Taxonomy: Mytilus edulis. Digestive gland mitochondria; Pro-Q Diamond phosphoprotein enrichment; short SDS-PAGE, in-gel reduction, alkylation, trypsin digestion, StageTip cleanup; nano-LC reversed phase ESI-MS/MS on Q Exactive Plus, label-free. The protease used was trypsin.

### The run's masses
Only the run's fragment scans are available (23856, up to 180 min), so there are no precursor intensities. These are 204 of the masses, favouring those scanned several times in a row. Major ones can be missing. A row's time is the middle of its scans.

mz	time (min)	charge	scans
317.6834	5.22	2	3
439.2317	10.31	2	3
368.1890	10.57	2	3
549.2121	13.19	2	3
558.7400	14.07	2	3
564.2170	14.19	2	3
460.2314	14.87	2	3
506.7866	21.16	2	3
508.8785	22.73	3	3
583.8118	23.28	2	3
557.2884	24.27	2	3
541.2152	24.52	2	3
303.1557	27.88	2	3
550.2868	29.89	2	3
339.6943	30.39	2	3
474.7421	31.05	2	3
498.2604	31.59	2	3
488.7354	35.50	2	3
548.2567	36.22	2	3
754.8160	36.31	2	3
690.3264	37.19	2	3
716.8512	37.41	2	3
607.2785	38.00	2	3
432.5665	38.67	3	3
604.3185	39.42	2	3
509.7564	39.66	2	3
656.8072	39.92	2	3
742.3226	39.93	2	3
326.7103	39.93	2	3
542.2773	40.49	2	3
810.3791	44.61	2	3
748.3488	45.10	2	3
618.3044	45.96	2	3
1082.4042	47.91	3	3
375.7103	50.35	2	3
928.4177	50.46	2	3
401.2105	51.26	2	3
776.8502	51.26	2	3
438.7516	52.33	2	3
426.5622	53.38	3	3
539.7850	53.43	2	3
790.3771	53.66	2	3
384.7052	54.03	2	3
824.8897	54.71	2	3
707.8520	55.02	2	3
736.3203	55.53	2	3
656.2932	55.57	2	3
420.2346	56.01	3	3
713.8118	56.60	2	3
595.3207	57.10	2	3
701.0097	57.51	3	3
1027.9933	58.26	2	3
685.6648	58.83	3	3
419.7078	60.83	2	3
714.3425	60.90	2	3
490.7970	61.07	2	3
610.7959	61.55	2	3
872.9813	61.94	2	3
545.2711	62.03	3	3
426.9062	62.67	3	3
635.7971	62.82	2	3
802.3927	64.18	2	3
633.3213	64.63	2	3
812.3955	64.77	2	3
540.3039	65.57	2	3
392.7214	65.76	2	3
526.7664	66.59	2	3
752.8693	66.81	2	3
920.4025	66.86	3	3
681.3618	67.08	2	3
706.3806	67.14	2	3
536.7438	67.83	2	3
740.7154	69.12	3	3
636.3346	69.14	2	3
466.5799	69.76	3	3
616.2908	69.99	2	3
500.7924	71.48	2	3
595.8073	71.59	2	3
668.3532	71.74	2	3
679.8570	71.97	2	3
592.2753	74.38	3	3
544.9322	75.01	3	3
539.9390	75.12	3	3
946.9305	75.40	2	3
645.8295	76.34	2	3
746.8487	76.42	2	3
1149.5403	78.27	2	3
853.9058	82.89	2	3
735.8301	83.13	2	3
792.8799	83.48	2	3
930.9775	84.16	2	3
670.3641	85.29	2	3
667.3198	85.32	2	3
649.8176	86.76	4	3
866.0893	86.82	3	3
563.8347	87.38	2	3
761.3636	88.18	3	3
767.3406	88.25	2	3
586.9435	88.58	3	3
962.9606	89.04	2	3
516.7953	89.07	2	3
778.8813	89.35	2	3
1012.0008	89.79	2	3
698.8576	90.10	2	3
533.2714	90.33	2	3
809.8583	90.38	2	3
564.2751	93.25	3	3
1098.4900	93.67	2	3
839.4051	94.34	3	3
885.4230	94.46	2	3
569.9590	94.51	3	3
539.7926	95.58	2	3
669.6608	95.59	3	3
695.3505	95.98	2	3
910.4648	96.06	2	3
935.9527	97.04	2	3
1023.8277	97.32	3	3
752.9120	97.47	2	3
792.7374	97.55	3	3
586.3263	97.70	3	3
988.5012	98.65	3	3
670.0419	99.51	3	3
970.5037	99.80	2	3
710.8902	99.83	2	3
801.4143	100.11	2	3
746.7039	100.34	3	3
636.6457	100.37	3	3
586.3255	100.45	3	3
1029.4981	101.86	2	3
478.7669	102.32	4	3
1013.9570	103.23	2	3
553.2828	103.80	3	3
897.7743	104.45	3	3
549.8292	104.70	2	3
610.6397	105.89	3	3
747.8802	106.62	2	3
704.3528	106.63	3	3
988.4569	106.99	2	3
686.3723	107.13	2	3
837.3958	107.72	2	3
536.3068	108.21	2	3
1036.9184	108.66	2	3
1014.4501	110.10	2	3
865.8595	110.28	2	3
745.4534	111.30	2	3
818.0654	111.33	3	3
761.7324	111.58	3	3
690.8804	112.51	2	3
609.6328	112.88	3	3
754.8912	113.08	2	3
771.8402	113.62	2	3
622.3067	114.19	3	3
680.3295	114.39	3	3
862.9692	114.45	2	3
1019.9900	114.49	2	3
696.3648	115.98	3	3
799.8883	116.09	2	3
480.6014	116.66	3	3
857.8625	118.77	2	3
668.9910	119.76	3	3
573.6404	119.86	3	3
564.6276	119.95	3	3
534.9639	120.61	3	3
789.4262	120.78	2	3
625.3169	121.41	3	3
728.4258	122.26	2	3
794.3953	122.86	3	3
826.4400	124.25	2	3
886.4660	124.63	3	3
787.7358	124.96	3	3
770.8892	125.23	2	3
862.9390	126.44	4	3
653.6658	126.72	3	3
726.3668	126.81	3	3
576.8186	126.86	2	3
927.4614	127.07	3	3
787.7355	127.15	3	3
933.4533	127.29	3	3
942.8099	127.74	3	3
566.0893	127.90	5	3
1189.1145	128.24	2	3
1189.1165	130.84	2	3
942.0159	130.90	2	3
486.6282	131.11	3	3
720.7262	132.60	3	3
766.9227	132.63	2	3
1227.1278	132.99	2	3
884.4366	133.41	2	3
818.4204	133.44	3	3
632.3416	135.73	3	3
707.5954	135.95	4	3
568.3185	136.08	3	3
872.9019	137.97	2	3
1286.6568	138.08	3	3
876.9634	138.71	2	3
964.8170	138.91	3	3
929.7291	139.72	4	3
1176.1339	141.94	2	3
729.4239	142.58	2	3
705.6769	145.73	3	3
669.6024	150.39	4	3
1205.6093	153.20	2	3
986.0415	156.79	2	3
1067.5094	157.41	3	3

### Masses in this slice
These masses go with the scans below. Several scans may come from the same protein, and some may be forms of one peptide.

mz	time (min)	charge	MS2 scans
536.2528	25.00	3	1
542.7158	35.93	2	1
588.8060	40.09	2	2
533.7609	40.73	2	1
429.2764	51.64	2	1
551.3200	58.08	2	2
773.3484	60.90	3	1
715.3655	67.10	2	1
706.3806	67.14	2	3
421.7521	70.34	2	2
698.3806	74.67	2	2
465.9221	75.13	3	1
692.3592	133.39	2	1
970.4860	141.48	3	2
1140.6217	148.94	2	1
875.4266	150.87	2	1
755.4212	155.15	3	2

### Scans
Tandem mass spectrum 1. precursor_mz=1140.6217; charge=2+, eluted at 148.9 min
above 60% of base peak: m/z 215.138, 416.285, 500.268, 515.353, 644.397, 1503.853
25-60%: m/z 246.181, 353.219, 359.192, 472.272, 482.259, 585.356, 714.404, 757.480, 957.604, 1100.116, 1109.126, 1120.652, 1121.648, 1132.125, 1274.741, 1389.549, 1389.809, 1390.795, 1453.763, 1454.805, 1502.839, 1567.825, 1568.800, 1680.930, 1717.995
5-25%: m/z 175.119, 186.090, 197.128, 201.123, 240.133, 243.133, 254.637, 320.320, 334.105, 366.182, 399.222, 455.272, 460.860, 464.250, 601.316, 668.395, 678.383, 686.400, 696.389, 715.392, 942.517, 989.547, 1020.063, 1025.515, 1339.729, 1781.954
Suggested sequence: EIKETLIDM(ox)AYSLIEVGLVK (0.99)
Protein: NAD-dependent epimerase/dehydratase domain-containing protein (MEDL_32712, A0A8S3SEA7)
Fragment matches: {"201.123": "SL internal", "215.138": "a2", "243.133": "b2", "246.181": "y2", "334.105": "DM(ox)A internal", "353.219": "b3-H2O", "359.192": "KET internal", "399.222": "IEVG internal", "416.285": "y4", "472.272": "a4", "482.259": "b4-H2O", "500.268": "b4", "515.353": "y5", "601.316": "b5", "644.397": "y6", "696.389": "b6-H2O", "714.404": "b6", "757.480": "y7", "942.517": "b8", "957.604": "y9", "1120.652": "y10", "1121.648": "y10 isotope", "1132.125": "precursor-NH3 2+", "1274.741": "y12-CH4SO", "1453.763": "y13", "1502.839": "y14-CH4SO", "1503.853": "y14-CH4SO isotope"}

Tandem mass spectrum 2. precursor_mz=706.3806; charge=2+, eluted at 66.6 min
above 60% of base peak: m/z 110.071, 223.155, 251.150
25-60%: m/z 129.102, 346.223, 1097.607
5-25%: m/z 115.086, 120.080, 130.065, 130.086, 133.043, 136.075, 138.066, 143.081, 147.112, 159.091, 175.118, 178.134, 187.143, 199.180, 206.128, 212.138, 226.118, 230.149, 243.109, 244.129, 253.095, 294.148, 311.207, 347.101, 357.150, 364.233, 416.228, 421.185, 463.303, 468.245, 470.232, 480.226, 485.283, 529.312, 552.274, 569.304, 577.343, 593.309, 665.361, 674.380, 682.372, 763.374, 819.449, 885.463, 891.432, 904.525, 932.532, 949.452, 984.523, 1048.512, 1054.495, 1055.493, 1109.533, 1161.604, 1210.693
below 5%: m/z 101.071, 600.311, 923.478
Suggested sequence: HLIVNQNIWM(ox)K (0.99)
Protein: NAD-dependent epimerase/dehydratase domain-containing protein (MEDL_32712, A0A8S3SEA7)
Fragment matches: {"101.071": "imm. Q", "110.071": "imm. H", "129.102": "y1-H2O", "130.086": "y1-NH3", "147.112": "y1", "159.091": "imm. W", "223.155": "a2", "230.149": "y2-CH4SO", "243.109": "NQ internal", "251.150": "b2", "294.148": "y2", "346.223": "b3-H2O", "357.150": "NQN internal", "364.233": "b3", "416.228": "y3-CH4SO", "463.303": "b4", "470.232": "NQNI internal", "480.226": "y3", "529.312": "y4-CH4SO", "577.343": "b5", "593.309": "y4", "674.380": "precursor-CH4SO 2+", "819.449": "b7", "932.532": "b8", "949.452": "y7", "984.523": "y8-CH4SO", "1048.512": "y8", "1097.607": "y9-CH4SO", "1161.604": "y9", "1210.693": "y10-CH4SO"}

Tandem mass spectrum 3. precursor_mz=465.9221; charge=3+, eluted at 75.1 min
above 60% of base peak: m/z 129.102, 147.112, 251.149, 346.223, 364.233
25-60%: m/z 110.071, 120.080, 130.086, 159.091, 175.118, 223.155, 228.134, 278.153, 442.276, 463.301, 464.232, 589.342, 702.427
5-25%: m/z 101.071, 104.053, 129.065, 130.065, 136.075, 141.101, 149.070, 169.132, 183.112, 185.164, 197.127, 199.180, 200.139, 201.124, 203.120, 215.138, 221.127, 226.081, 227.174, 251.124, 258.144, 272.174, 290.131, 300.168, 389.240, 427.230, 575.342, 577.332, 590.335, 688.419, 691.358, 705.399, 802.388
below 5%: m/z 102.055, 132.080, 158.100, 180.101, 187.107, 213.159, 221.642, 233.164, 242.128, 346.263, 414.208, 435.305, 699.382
Compared with scan 2, the neutral mass is about 16.00 Da lighter. Recurring here: scan 2's b2, b3, b4 and y1. Moved by the same mass: that scan's y2 to 278.153, y3 to 464.232.
Suggested sequence: HLIVNQNIWMK (0.99)
Protein: NAD-dependent epimerase/dehydratase domain-containing protein (MEDL_32712, A0A8S3SEA7)
Fragment matches: {"101.071": "imm. Q", "104.053": "imm. M", "110.071": "imm. H", "129.102": "y1-H2O", "130.086": "y1-NH3", "147.112": "y1", "159.091": "imm. W", "185.164": "IV-CO internal", "199.180": "LI-CO internal", "200.139": "NI-CO internal", "213.159": "IV internal", "223.155": "a2", "227.174": "LI internal", "228.134": "NI internal", "251.149": "b2", "272.174": "IW-CO internal", "278.153": "y2", "300.168": "IW internal", "346.223": "b3-H2O", "364.233": "b3", "435.305": "a4", "463.301": "b4", "464.232": "y3", "691.358": "y5", "705.399": "b6", "802.388": "y6-NH3"}

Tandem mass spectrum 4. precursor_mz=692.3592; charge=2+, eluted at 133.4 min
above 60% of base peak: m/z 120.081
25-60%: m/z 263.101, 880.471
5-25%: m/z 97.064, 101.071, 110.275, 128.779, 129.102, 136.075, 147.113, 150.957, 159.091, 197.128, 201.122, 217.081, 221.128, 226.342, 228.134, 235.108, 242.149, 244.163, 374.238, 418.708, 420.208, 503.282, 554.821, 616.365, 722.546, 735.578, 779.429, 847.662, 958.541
Suggested sequence: FDLQTYIENLK (0.99)
Protein: endothelin-converting enzyme 1 (MEDL_24137, A0A8S3RYZ5)
Fragment matches: {"101.071": "imm. Q", "120.081": "imm. F", "129.102": "y1-H2O", "136.075": "imm. Y", "147.113": "y1", "228.134": "NL internal", "235.108": "a2", "242.149": "LQ internal", "263.101": "b2", "374.238": "y3", "503.282": "y4", "616.365": "y5", "779.429": "y6", "880.471": "y7"}

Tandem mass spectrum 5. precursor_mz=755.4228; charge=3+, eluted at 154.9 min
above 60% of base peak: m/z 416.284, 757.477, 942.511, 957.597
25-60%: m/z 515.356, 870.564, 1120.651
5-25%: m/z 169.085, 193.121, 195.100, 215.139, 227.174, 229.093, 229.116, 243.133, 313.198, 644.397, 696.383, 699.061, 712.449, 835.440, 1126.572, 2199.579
Relative to scan 1, the neutral mass is about 15.98 Da lighter. The peaks in common include that scan's b2, b8, y4, y5, y6, y7, y9 and y10.
Suggested sequence: EIKETLIDMAYSLIEVGLVK (0.90)
Protein: NAD-dependent epimerase/dehydratase domain-containing protein (MEDL_32712, A0A8S3SEA7)
Fragment matches: {"215.139": "a2", "227.174": "LI internal", "229.116": "ID internal", "243.133": "b2", "416.284": "y4", "515.356": "y5", "644.397": "y6", "696.383": "b6-H2O", "757.477": "y7", "870.564": "y8", "942.511": "b8", "957.597": "y9", "1120.651": "y10", "1126.572": "b10-H2O"}

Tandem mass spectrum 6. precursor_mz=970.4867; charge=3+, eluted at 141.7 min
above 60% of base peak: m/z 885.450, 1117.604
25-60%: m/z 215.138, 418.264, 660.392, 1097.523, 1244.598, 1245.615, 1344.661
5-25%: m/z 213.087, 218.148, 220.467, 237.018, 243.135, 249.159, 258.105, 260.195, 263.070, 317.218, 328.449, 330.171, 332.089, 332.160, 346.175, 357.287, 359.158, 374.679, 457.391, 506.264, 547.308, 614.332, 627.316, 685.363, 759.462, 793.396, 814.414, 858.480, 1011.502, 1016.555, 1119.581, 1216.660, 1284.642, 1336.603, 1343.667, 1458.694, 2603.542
Suggested sequence: none found

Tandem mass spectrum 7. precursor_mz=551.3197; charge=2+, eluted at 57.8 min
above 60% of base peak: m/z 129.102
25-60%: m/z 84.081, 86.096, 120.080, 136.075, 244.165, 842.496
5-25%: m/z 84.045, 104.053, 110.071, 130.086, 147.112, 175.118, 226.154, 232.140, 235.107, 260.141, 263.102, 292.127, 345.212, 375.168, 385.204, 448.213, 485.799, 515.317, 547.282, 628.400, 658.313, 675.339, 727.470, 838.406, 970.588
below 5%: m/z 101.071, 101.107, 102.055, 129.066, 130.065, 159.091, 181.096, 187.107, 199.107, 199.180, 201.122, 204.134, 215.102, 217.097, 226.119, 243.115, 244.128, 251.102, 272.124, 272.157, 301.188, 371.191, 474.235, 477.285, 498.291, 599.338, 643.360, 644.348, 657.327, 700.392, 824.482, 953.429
Suggested sequence: MKDVLGITPK (0.99)
Protein: NAD-dependent epimerase/dehydratase domain-containing protein (MEDL_32712, A0A8S3SEA7)
Fragment matches: {"84.081": "imm. K-NH3", "86.096": "imm. L/I", "101.107": "imm. K", "104.053": "imm. M", "129.102": "y1-H2O", "130.086": "y1-NH3", "147.112": "y1", "226.154": "y2-H2O", "243.115": "b2-NH3", "244.165": "y2", "260.141": "b2", "345.212": "y3", "375.168": "b3", "385.204": "DVLG internal", "474.235": "b4", "477.285": "y9-NH3 2+", "485.799": "y9 2+", "498.291": "y5-NH3", "515.317": "y5", "628.400": "y6", "727.470": "y7", "824.482": "y8-H2O", "842.496": "y8", "970.588": "y9"}

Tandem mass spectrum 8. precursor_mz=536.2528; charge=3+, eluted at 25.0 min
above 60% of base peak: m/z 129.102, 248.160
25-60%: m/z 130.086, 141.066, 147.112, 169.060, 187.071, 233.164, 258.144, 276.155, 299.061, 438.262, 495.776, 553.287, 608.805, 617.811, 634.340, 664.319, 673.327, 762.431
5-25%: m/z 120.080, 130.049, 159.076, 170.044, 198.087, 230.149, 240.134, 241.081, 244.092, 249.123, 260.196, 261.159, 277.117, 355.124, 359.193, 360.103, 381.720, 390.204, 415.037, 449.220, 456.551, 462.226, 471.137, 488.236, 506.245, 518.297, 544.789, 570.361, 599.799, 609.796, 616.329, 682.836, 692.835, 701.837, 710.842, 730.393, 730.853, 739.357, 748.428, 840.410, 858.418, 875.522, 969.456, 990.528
Suggested sequence: EGGEEDDLKKEETK (0.99)
Protein: NAD-dependent epimerase/dehydratase domain-containing protein (MEDL_32712, A0A8S3SEA7)
Fragment matches: {"129.102": "y1-H2O", "130.086": "y1-NH3", "147.112": "y1", "159.076": "a2", "169.060": "b2-H2O", "187.071": "b2", "230.149": "y2-H2O", "240.134": "KE-H2O internal", "244.092": "b3", "248.160": "y2", "258.144": "KE internal", "355.124": "b4-H2O", "359.193": "y3-H2O", "360.103": "EDD internal", "381.720": "y6 2+", "438.262": "y7 2+", "488.236": "y4-H2O", "495.776": "y8 2+", "506.245": "y4", "553.287": "y9 2+", "608.805": "y10-H2O 2+", "616.329": "y5-H2O", "617.811": "y10 2+", "634.340": "y5", "673.327": "y11-H2O 2+", "701.837": "y12-H2O 2+", "710.842": "y12 2+", "739.357": "y13 2+", "762.431": "y6", "875.522": "y7"}

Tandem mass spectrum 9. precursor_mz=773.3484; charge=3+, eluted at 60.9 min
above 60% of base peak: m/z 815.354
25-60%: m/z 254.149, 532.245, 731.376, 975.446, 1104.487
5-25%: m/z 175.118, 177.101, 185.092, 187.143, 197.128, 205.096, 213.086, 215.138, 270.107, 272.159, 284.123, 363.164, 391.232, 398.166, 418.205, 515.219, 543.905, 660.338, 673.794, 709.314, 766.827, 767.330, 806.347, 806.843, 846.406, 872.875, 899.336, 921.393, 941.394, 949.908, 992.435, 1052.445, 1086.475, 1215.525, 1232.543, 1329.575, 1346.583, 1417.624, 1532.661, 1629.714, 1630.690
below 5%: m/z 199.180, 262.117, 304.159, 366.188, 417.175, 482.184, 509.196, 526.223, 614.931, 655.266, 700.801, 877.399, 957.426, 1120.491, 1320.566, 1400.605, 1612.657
Suggested sequence: LTGFGPDPDANQEEDAKNNER selected as M+1 (0.99)
Protein: Receptor protein-tyrosine kinase (MEDL_34461, A0A8S3SJU0)
Fragment matches: {"175.118": "y1", "177.101": "GF-CO internal", "185.092": "PD-CO internal", "187.143": "a2", "197.128": "b2-H2O", "205.096": "GF internal", "213.086": "PD internal", "215.138": "b2", "254.149": "b3-H2O", "262.117": "GFG internal", "270.107": "GPD internal", "272.159": "b3", "284.123": "PDA internal", "304.159": "y2", "363.164": "TGFG internal", "366.188": "y6 2+", "398.166": "PDAN internal", "417.175": "FGPD internal", "418.205": "y3", "515.219": "y4-NH3", "526.223": "PDANQ internal", "532.245": "y4", "655.266": "PDANQE internal", "660.338": "y5", "673.794": "y11 2+", "700.801": "y12-NH3 2+", "709.314": "y12 2+", "731.376": "y6", "766.827": "y13 2+", "767.330": "precursor-NH3 3+", "806.347": "y14-H2O 2+", "806.843": "y14-NH3 2+", "815.354": "y14 2+", "846.406": "y7", "872.875": "y15 2+", "921.393": "y16 2+", "941.394": "y17-NH3 2+", "949.908": "y17 2+", "957.426": "y8-H2O", "975.446": "y8", "1086.475": "y9-H2O", "1104.487": "y9", "1215.525": "y10-NH3", "1232.543": "y10", "1329.575": "y11-NH3", "1346.583": "y11", "1400.605": "y12-NH3", "1417.624": "y12", "1532.661": "y13", "1629.714": "y14"}

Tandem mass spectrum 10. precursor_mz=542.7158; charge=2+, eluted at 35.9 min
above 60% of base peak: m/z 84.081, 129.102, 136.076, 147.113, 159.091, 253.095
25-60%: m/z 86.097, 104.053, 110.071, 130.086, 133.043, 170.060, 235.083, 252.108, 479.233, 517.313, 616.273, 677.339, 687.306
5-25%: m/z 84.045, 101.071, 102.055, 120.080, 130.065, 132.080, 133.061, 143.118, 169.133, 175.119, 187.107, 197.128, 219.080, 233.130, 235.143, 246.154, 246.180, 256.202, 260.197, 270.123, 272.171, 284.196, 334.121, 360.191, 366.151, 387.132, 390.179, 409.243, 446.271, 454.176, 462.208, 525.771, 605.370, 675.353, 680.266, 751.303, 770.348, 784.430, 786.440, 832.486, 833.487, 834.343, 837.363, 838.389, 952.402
Suggested sequence: WM(ox)APEC(cam)M(ox)K (0.99)
Protein: Receptor protein-tyrosine kinase (MEDL_34461, A0A8S3SJU0)
Fragment matches: {"84.045": "imm. E-H2O", "84.081": "imm. K-NH3", "102.055": "imm. E", "104.053": "imm. M", "129.102": "y1-H2O", "130.086": "y1-NH3", "133.043": "imm. C(cam)", "147.113": "y1", "159.091": "imm. W", "270.123": "b2-CH4SO", "334.121": "b2", "390.179": "y3-CH4SO", "454.176": "y3", "616.273": "y5-CH4SO", "680.266": "y5", "687.306": "y6-CH4SO", "751.303": "y6", "834.343": "y7-CH4SO"}
Further peaks fit a co-eluting peptide: NHNLPVYVK (2+, m/z 542.30): y2 246.180, b2 252.108, b3 366.151, y3 409.243, b4 479.233, b6 675.353, y7 832.486

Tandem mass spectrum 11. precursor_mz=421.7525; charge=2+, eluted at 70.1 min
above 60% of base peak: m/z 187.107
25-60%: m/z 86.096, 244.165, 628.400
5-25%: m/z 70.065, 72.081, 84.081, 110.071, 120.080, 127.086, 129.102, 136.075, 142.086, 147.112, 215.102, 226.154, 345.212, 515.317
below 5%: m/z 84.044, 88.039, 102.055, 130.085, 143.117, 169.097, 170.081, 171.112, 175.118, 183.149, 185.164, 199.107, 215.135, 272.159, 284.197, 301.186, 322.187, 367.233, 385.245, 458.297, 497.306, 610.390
Relative to scan 7, the neutral mass is about 259.13 Da lighter. Shared peaks include scan 7's y1, y2, y3, y5 and y6. Shifted by that mass: scan 7's b4 to 215.102 (b2 here).
Suggested sequence: DVLGITPK (0.99)
Protein: NAD-dependent epimerase/dehydratase domain-containing protein (MEDL_32712, A0A8S3SEA7)
Fragment matches: {"70.065": "imm. P", "72.081": "imm. V", "84.081": "imm. K-NH3", "86.096": "imm. L/I", "88.039": "a1", "129.102": "y1-H2O", "130.085": "y1-NH3", "143.117": "LG-CO internal", "147.112": "y1", "171.112": "LG internal", "187.107": "a2", "199.107": "TP internal", "215.102": "b2", "226.154": "y2-H2O", "244.165": "y2", "272.159": "GIT internal", "284.197": "LGI internal", "345.212": "y3", "385.245": "LGIT internal", "458.297": "y4", "497.306": "y5-H2O", "515.317": "y5", "610.390": "y6-H2O", "628.400": "y6"}

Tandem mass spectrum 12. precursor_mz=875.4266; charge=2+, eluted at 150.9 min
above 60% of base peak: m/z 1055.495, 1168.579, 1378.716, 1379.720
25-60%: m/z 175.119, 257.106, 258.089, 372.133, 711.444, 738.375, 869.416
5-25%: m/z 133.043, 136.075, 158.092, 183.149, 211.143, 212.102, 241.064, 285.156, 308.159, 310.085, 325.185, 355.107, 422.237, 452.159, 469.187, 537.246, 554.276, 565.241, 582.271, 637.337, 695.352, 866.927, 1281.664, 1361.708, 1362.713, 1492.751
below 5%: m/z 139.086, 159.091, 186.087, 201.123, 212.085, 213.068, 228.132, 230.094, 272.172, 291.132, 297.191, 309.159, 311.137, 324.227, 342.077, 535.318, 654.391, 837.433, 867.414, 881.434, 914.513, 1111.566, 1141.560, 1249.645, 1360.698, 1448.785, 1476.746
Suggested sequence: C(cam)PNPILWMTSLFDR (0.99)
Protein: NAD-dependent epimerase/dehydratase domain-containing protein (MEDL_32712, A0A8S3SEA7)
Fragment matches: {"133.043": "a1", "158.092": "y1-NH3", "159.091": "imm. W", "175.119": "y1", "183.149": "PI-CO internal", "201.123": "SL internal", "211.143": "PI internal", "212.102": "PN internal", "230.094": "a2", "258.089": "b2", "324.227": "PIL internal", "325.185": "NPI internal", "355.107": "b3-NH3", "372.133": "b3", "422.237": "PNPI internal", "452.159": "b4-NH3", "469.187": "b4", "535.318": "PNPIL internal", "554.276": "a5", "565.241": "b5-NH3", "582.271": "b5", "695.352": "b6", "738.375": "y6", "869.416": "y7", "881.434": "b7", "1055.495": "y8", "1168.579": "y9", "1281.664": "y10", "1360.698": "y11-H2O", "1361.708": "y11-H2O isotope", "1378.716": "y11", "1379.720": "y11 isotope", "1492.751": "y12"}

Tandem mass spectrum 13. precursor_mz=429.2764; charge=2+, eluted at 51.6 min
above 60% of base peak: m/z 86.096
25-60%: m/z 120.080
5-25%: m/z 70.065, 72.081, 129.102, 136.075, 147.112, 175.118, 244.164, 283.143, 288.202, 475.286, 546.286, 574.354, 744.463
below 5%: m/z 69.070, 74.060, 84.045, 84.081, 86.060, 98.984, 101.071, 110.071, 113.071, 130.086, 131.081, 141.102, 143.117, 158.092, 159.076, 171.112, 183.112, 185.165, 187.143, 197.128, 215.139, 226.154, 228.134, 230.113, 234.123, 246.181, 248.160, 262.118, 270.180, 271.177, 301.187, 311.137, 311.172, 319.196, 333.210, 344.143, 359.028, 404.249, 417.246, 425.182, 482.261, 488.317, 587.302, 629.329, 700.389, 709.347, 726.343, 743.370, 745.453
Suggested sequence: LGIVAASVK (0.99)
Protein: Receptor protein-tyrosine kinase (MEDL_34461, A0A8S3SJU0)
Fragment matches: {"72.081": "imm. V", "84.081": "imm. K-NH3", "86.096": "imm. L/I", "129.102": "y1-H2O", "130.086": "y1-NH3", "131.081": "AS-CO internal", "143.117": "a2", "147.112": "y1", "159.076": "AS internal", "171.112": "b2", "230.113": "AAS internal", "246.181": "y2", "270.180": "GIV internal", "333.210": "y3", "404.249": "y4", "475.286": "y5", "574.354": "y6", "744.463": "y8"}

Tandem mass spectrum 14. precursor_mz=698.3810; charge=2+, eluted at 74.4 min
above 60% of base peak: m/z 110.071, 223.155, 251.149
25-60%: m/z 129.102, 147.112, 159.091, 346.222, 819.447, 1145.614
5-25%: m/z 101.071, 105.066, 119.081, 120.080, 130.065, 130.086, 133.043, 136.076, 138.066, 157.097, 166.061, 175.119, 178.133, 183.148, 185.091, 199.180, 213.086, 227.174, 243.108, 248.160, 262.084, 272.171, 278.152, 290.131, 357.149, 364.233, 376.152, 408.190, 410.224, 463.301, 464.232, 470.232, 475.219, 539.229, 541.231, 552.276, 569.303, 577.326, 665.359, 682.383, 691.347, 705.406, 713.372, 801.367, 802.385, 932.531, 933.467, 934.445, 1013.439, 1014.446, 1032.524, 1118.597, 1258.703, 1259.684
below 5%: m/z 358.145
Same neutral mass as scan 3, at another charge. Shared peaks include scan 3's b2, b3, b4, b6, y1, y2, y3 and y5.
Suggested sequence: HLIVNQNIWMK (0.99)
Protein: NAD-dependent epimerase/dehydratase domain-containing protein (MEDL_32712, A0A8S3SEA7)
Fragment matches: {"101.071": "imm. Q", "110.071": "imm. H", "129.102": "y1-H2O", "130.086": "y1-NH3", "147.112": "y1", "159.091": "imm. W", "199.180": "LI-CO internal", "223.155": "a2", "227.174": "LI internal", "243.108": "NQ internal", "251.149": "b2", "278.152": "y2", "346.222": "b3-H2O", "357.149": "NQN internal", "364.233": "b3", "410.224": "b7 2+", "463.301": "b4", "464.232": "y3", "470.232": "NQNI internal", "577.326": "y4", "691.347": "y5", "705.406": "b6", "802.385": "y6-NH3", "819.447": "b7", "932.531": "b8", "933.467": "y7", "1032.524": "y8", "1118.597": "b9", "1145.614": "y9", "1258.703": "y10"}

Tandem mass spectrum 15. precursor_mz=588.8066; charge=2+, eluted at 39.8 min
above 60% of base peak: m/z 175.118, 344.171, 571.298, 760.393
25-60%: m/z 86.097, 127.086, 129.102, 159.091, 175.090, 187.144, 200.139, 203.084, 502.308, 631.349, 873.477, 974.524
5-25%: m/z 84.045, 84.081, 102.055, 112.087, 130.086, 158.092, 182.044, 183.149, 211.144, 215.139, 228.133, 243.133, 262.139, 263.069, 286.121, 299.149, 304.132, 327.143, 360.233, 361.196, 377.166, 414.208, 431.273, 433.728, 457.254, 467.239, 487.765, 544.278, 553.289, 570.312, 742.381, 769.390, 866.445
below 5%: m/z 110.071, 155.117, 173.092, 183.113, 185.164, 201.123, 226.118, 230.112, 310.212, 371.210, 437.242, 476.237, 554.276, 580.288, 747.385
Suggested sequence: AMTLEEAAGKR (0.99)
Protein: NAD-dependent epimerase/dehydratase domain-containing protein (MEDL_32712, A0A8S3SEA7)
Fragment matches: {"84.045": "imm. E-H2O", "84.081": "imm. K-NH3", "86.097": "imm. L/I", "102.055": "imm. E", "112.087": "imm. R-NH3", "158.092": "y1-NH3", "175.090": "a2", "175.118": "y1", "187.144": "TL-CO internal", "203.084": "b2", "215.139": "TL internal", "243.133": "LE internal", "286.121": "b3-H2O", "304.132": "b3", "360.233": "y3", "431.273": "y4", "437.242": "y8 2+", "487.765": "y9 2+", "502.308": "y5", "544.278": "y10-H2O 2+", "553.289": "y10 2+", "580.288": "precursor-NH3 2+", "631.349": "y6", "742.381": "y7-H2O", "760.393": "y7", "873.477": "y8", "974.524": "y9"}

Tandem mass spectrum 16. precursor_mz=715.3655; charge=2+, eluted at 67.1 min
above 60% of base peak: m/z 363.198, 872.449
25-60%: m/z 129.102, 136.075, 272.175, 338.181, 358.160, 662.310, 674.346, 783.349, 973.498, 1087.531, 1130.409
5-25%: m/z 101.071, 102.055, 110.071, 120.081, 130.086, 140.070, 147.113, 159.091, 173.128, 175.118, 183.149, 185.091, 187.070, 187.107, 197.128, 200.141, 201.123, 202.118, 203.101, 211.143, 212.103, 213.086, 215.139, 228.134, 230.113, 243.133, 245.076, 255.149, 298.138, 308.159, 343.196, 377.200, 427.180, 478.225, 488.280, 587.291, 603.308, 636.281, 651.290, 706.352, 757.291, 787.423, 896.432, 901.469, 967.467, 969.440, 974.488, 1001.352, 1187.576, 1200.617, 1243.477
Suggested sequence: QTLGENIADNGGLK (0.99)
Protein: endothelin-converting enzyme 1 (MEDL_24137, A0A8S3RYZ5)
Fragment matches: {"101.071": "a1", "102.055": "imm. E", "129.102": "y1-H2O", "130.086": "y1-NH3", "147.113": "y1", "202.118": "a2", "212.103": "b2-H2O", "213.086": "b2-NH3", "228.134": "GGL internal", "230.113": "b2", "343.196": "b3", "488.280": "y5", "603.308": "y6", "674.346": "y7", "706.352": "precursor-H2O 2+", "787.423": "y8", "901.469": "y9", "1087.531": "y11", "1200.617": "y12"}

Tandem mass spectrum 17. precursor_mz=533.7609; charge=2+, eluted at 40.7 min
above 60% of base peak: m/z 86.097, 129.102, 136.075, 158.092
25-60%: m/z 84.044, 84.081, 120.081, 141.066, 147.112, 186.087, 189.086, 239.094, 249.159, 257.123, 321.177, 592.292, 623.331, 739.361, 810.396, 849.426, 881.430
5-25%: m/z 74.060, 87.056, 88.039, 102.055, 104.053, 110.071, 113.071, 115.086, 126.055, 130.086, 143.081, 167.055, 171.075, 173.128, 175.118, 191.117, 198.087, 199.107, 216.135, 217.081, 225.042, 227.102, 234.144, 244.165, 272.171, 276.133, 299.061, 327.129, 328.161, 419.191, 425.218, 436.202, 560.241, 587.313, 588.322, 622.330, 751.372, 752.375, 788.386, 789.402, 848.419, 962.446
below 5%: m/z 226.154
Suggested sequence: NAAAFGVDSSK (0.99)
Protein: NCEH1 (MEDL_63709, A0A8S3V6G0)
Fragment matches: {"84.081": "imm. K-NH3", "87.056": "a1", "88.039": "imm. D", "120.081": "imm. F", "129.102": "y1-H2O", "130.086": "y1-NH3", "147.112": "y1", "158.092": "a2", "186.087": "b2", "216.135": "y2-H2O", "234.144": "y2", "257.123": "b3", "276.133": "AFG internal", "321.177": "y3", "328.161": "b4", "419.191": "FGVD internal", "436.202": "y4", "592.292": "y6", "739.361": "y7", "810.396": "y8", "881.430": "y9"}

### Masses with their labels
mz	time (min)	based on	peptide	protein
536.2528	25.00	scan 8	EGGEEDDLKKEETK	NAD-dependent epimerase/dehydratase domain-containing protein (A0A8S3SEA7)
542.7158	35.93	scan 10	WM(ox)APEC(cam)M(ox)K	Receptor protein-tyrosine kinase (A0A8S3SJU0)
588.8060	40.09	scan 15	AMTLEEAAGKR	NAD-dependent epimerase/dehydratase domain-containing protein (A0A8S3SEA7)
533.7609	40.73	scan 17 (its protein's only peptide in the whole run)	NAAAFGVDSSK	NCEH1 (A0A8S3V6G0) (rests on one peptide)
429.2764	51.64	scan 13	LGIVAASVK	Receptor protein-tyrosine kinase (A0A8S3SJU0)
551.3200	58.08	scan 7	MKDVLGITPK	NAD-dependent epimerase/dehydratase domain-containing protein (A0A8S3SEA7)
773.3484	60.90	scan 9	LTGFGPDPDANQEEDAKNNER selected as M+1	Receptor protein-tyrosine kinase (A0A8S3SJU0)
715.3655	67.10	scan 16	QTLGENIADNGGLK	endothelin-converting enzyme 1 (A0A8S3RYZ5)
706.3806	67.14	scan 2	HLIVNQNIWM(ox)K	NAD-dependent epimerase/dehydratase domain-containing protein (A0A8S3SEA7)
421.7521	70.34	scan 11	DVLGITPK	NAD-dependent epimerase/dehydratase domain-containing protein (A0A8S3SEA7)
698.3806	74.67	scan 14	HLIVNQNIWMK	NAD-dependent epimerase/dehydratase domain-containing protein (A0A8S3SEA7)
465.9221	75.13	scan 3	HLIVNQNIWMK	NAD-dependent epimerase/dehydratase domain-containing protein (A0A8S3SEA7)
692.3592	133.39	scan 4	FDLQTYIENLK	endothelin-converting enzyme 1 (A0A8S3RYZ5)
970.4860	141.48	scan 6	unlabelled	-
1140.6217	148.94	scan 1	EIKETLIDM(ox)AYSLIEVGLVK	NAD-dependent epimerase/dehydratase domain-containing protein (A0A8S3SEA7)
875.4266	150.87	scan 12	C(cam)PNPILWMTSLFDR	NAD-dependent epimerase/dehydratase domain-containing protein (A0A8S3SEA7)
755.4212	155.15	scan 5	EIKETLIDMAYSLIEVGLVK	NAD-dependent epimerase/dehydratase domain-containing protein (A0A8S3SEA7)

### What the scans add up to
- Scans 1, 2, 3, 5, 7, 8, 11, 12, 14 and 15: 7 peptides of NAD-dependent epimerase/dehydratase domain-containing protein (MEDL_32712, A0A8S3SEA7). These scans cover residues 245-266, 288-301, 321-350 and 391-404 of its 450 residues.
- Scans 4 and 16: 2 peptides of endothelin-converting enzyme 1 (MEDL_24137, A0A8S3RYZ5). These scans cover residues 112-122 and 491-504 of its 598 residues.
- Scans 9, 10 and 13: 3 peptides of Receptor protein-tyrosine kinase (MEDL_34461, A0A8S3SJU0). These scans cover residues 229-237, 1101-1121 and 1126-1133 of its 1234 residues.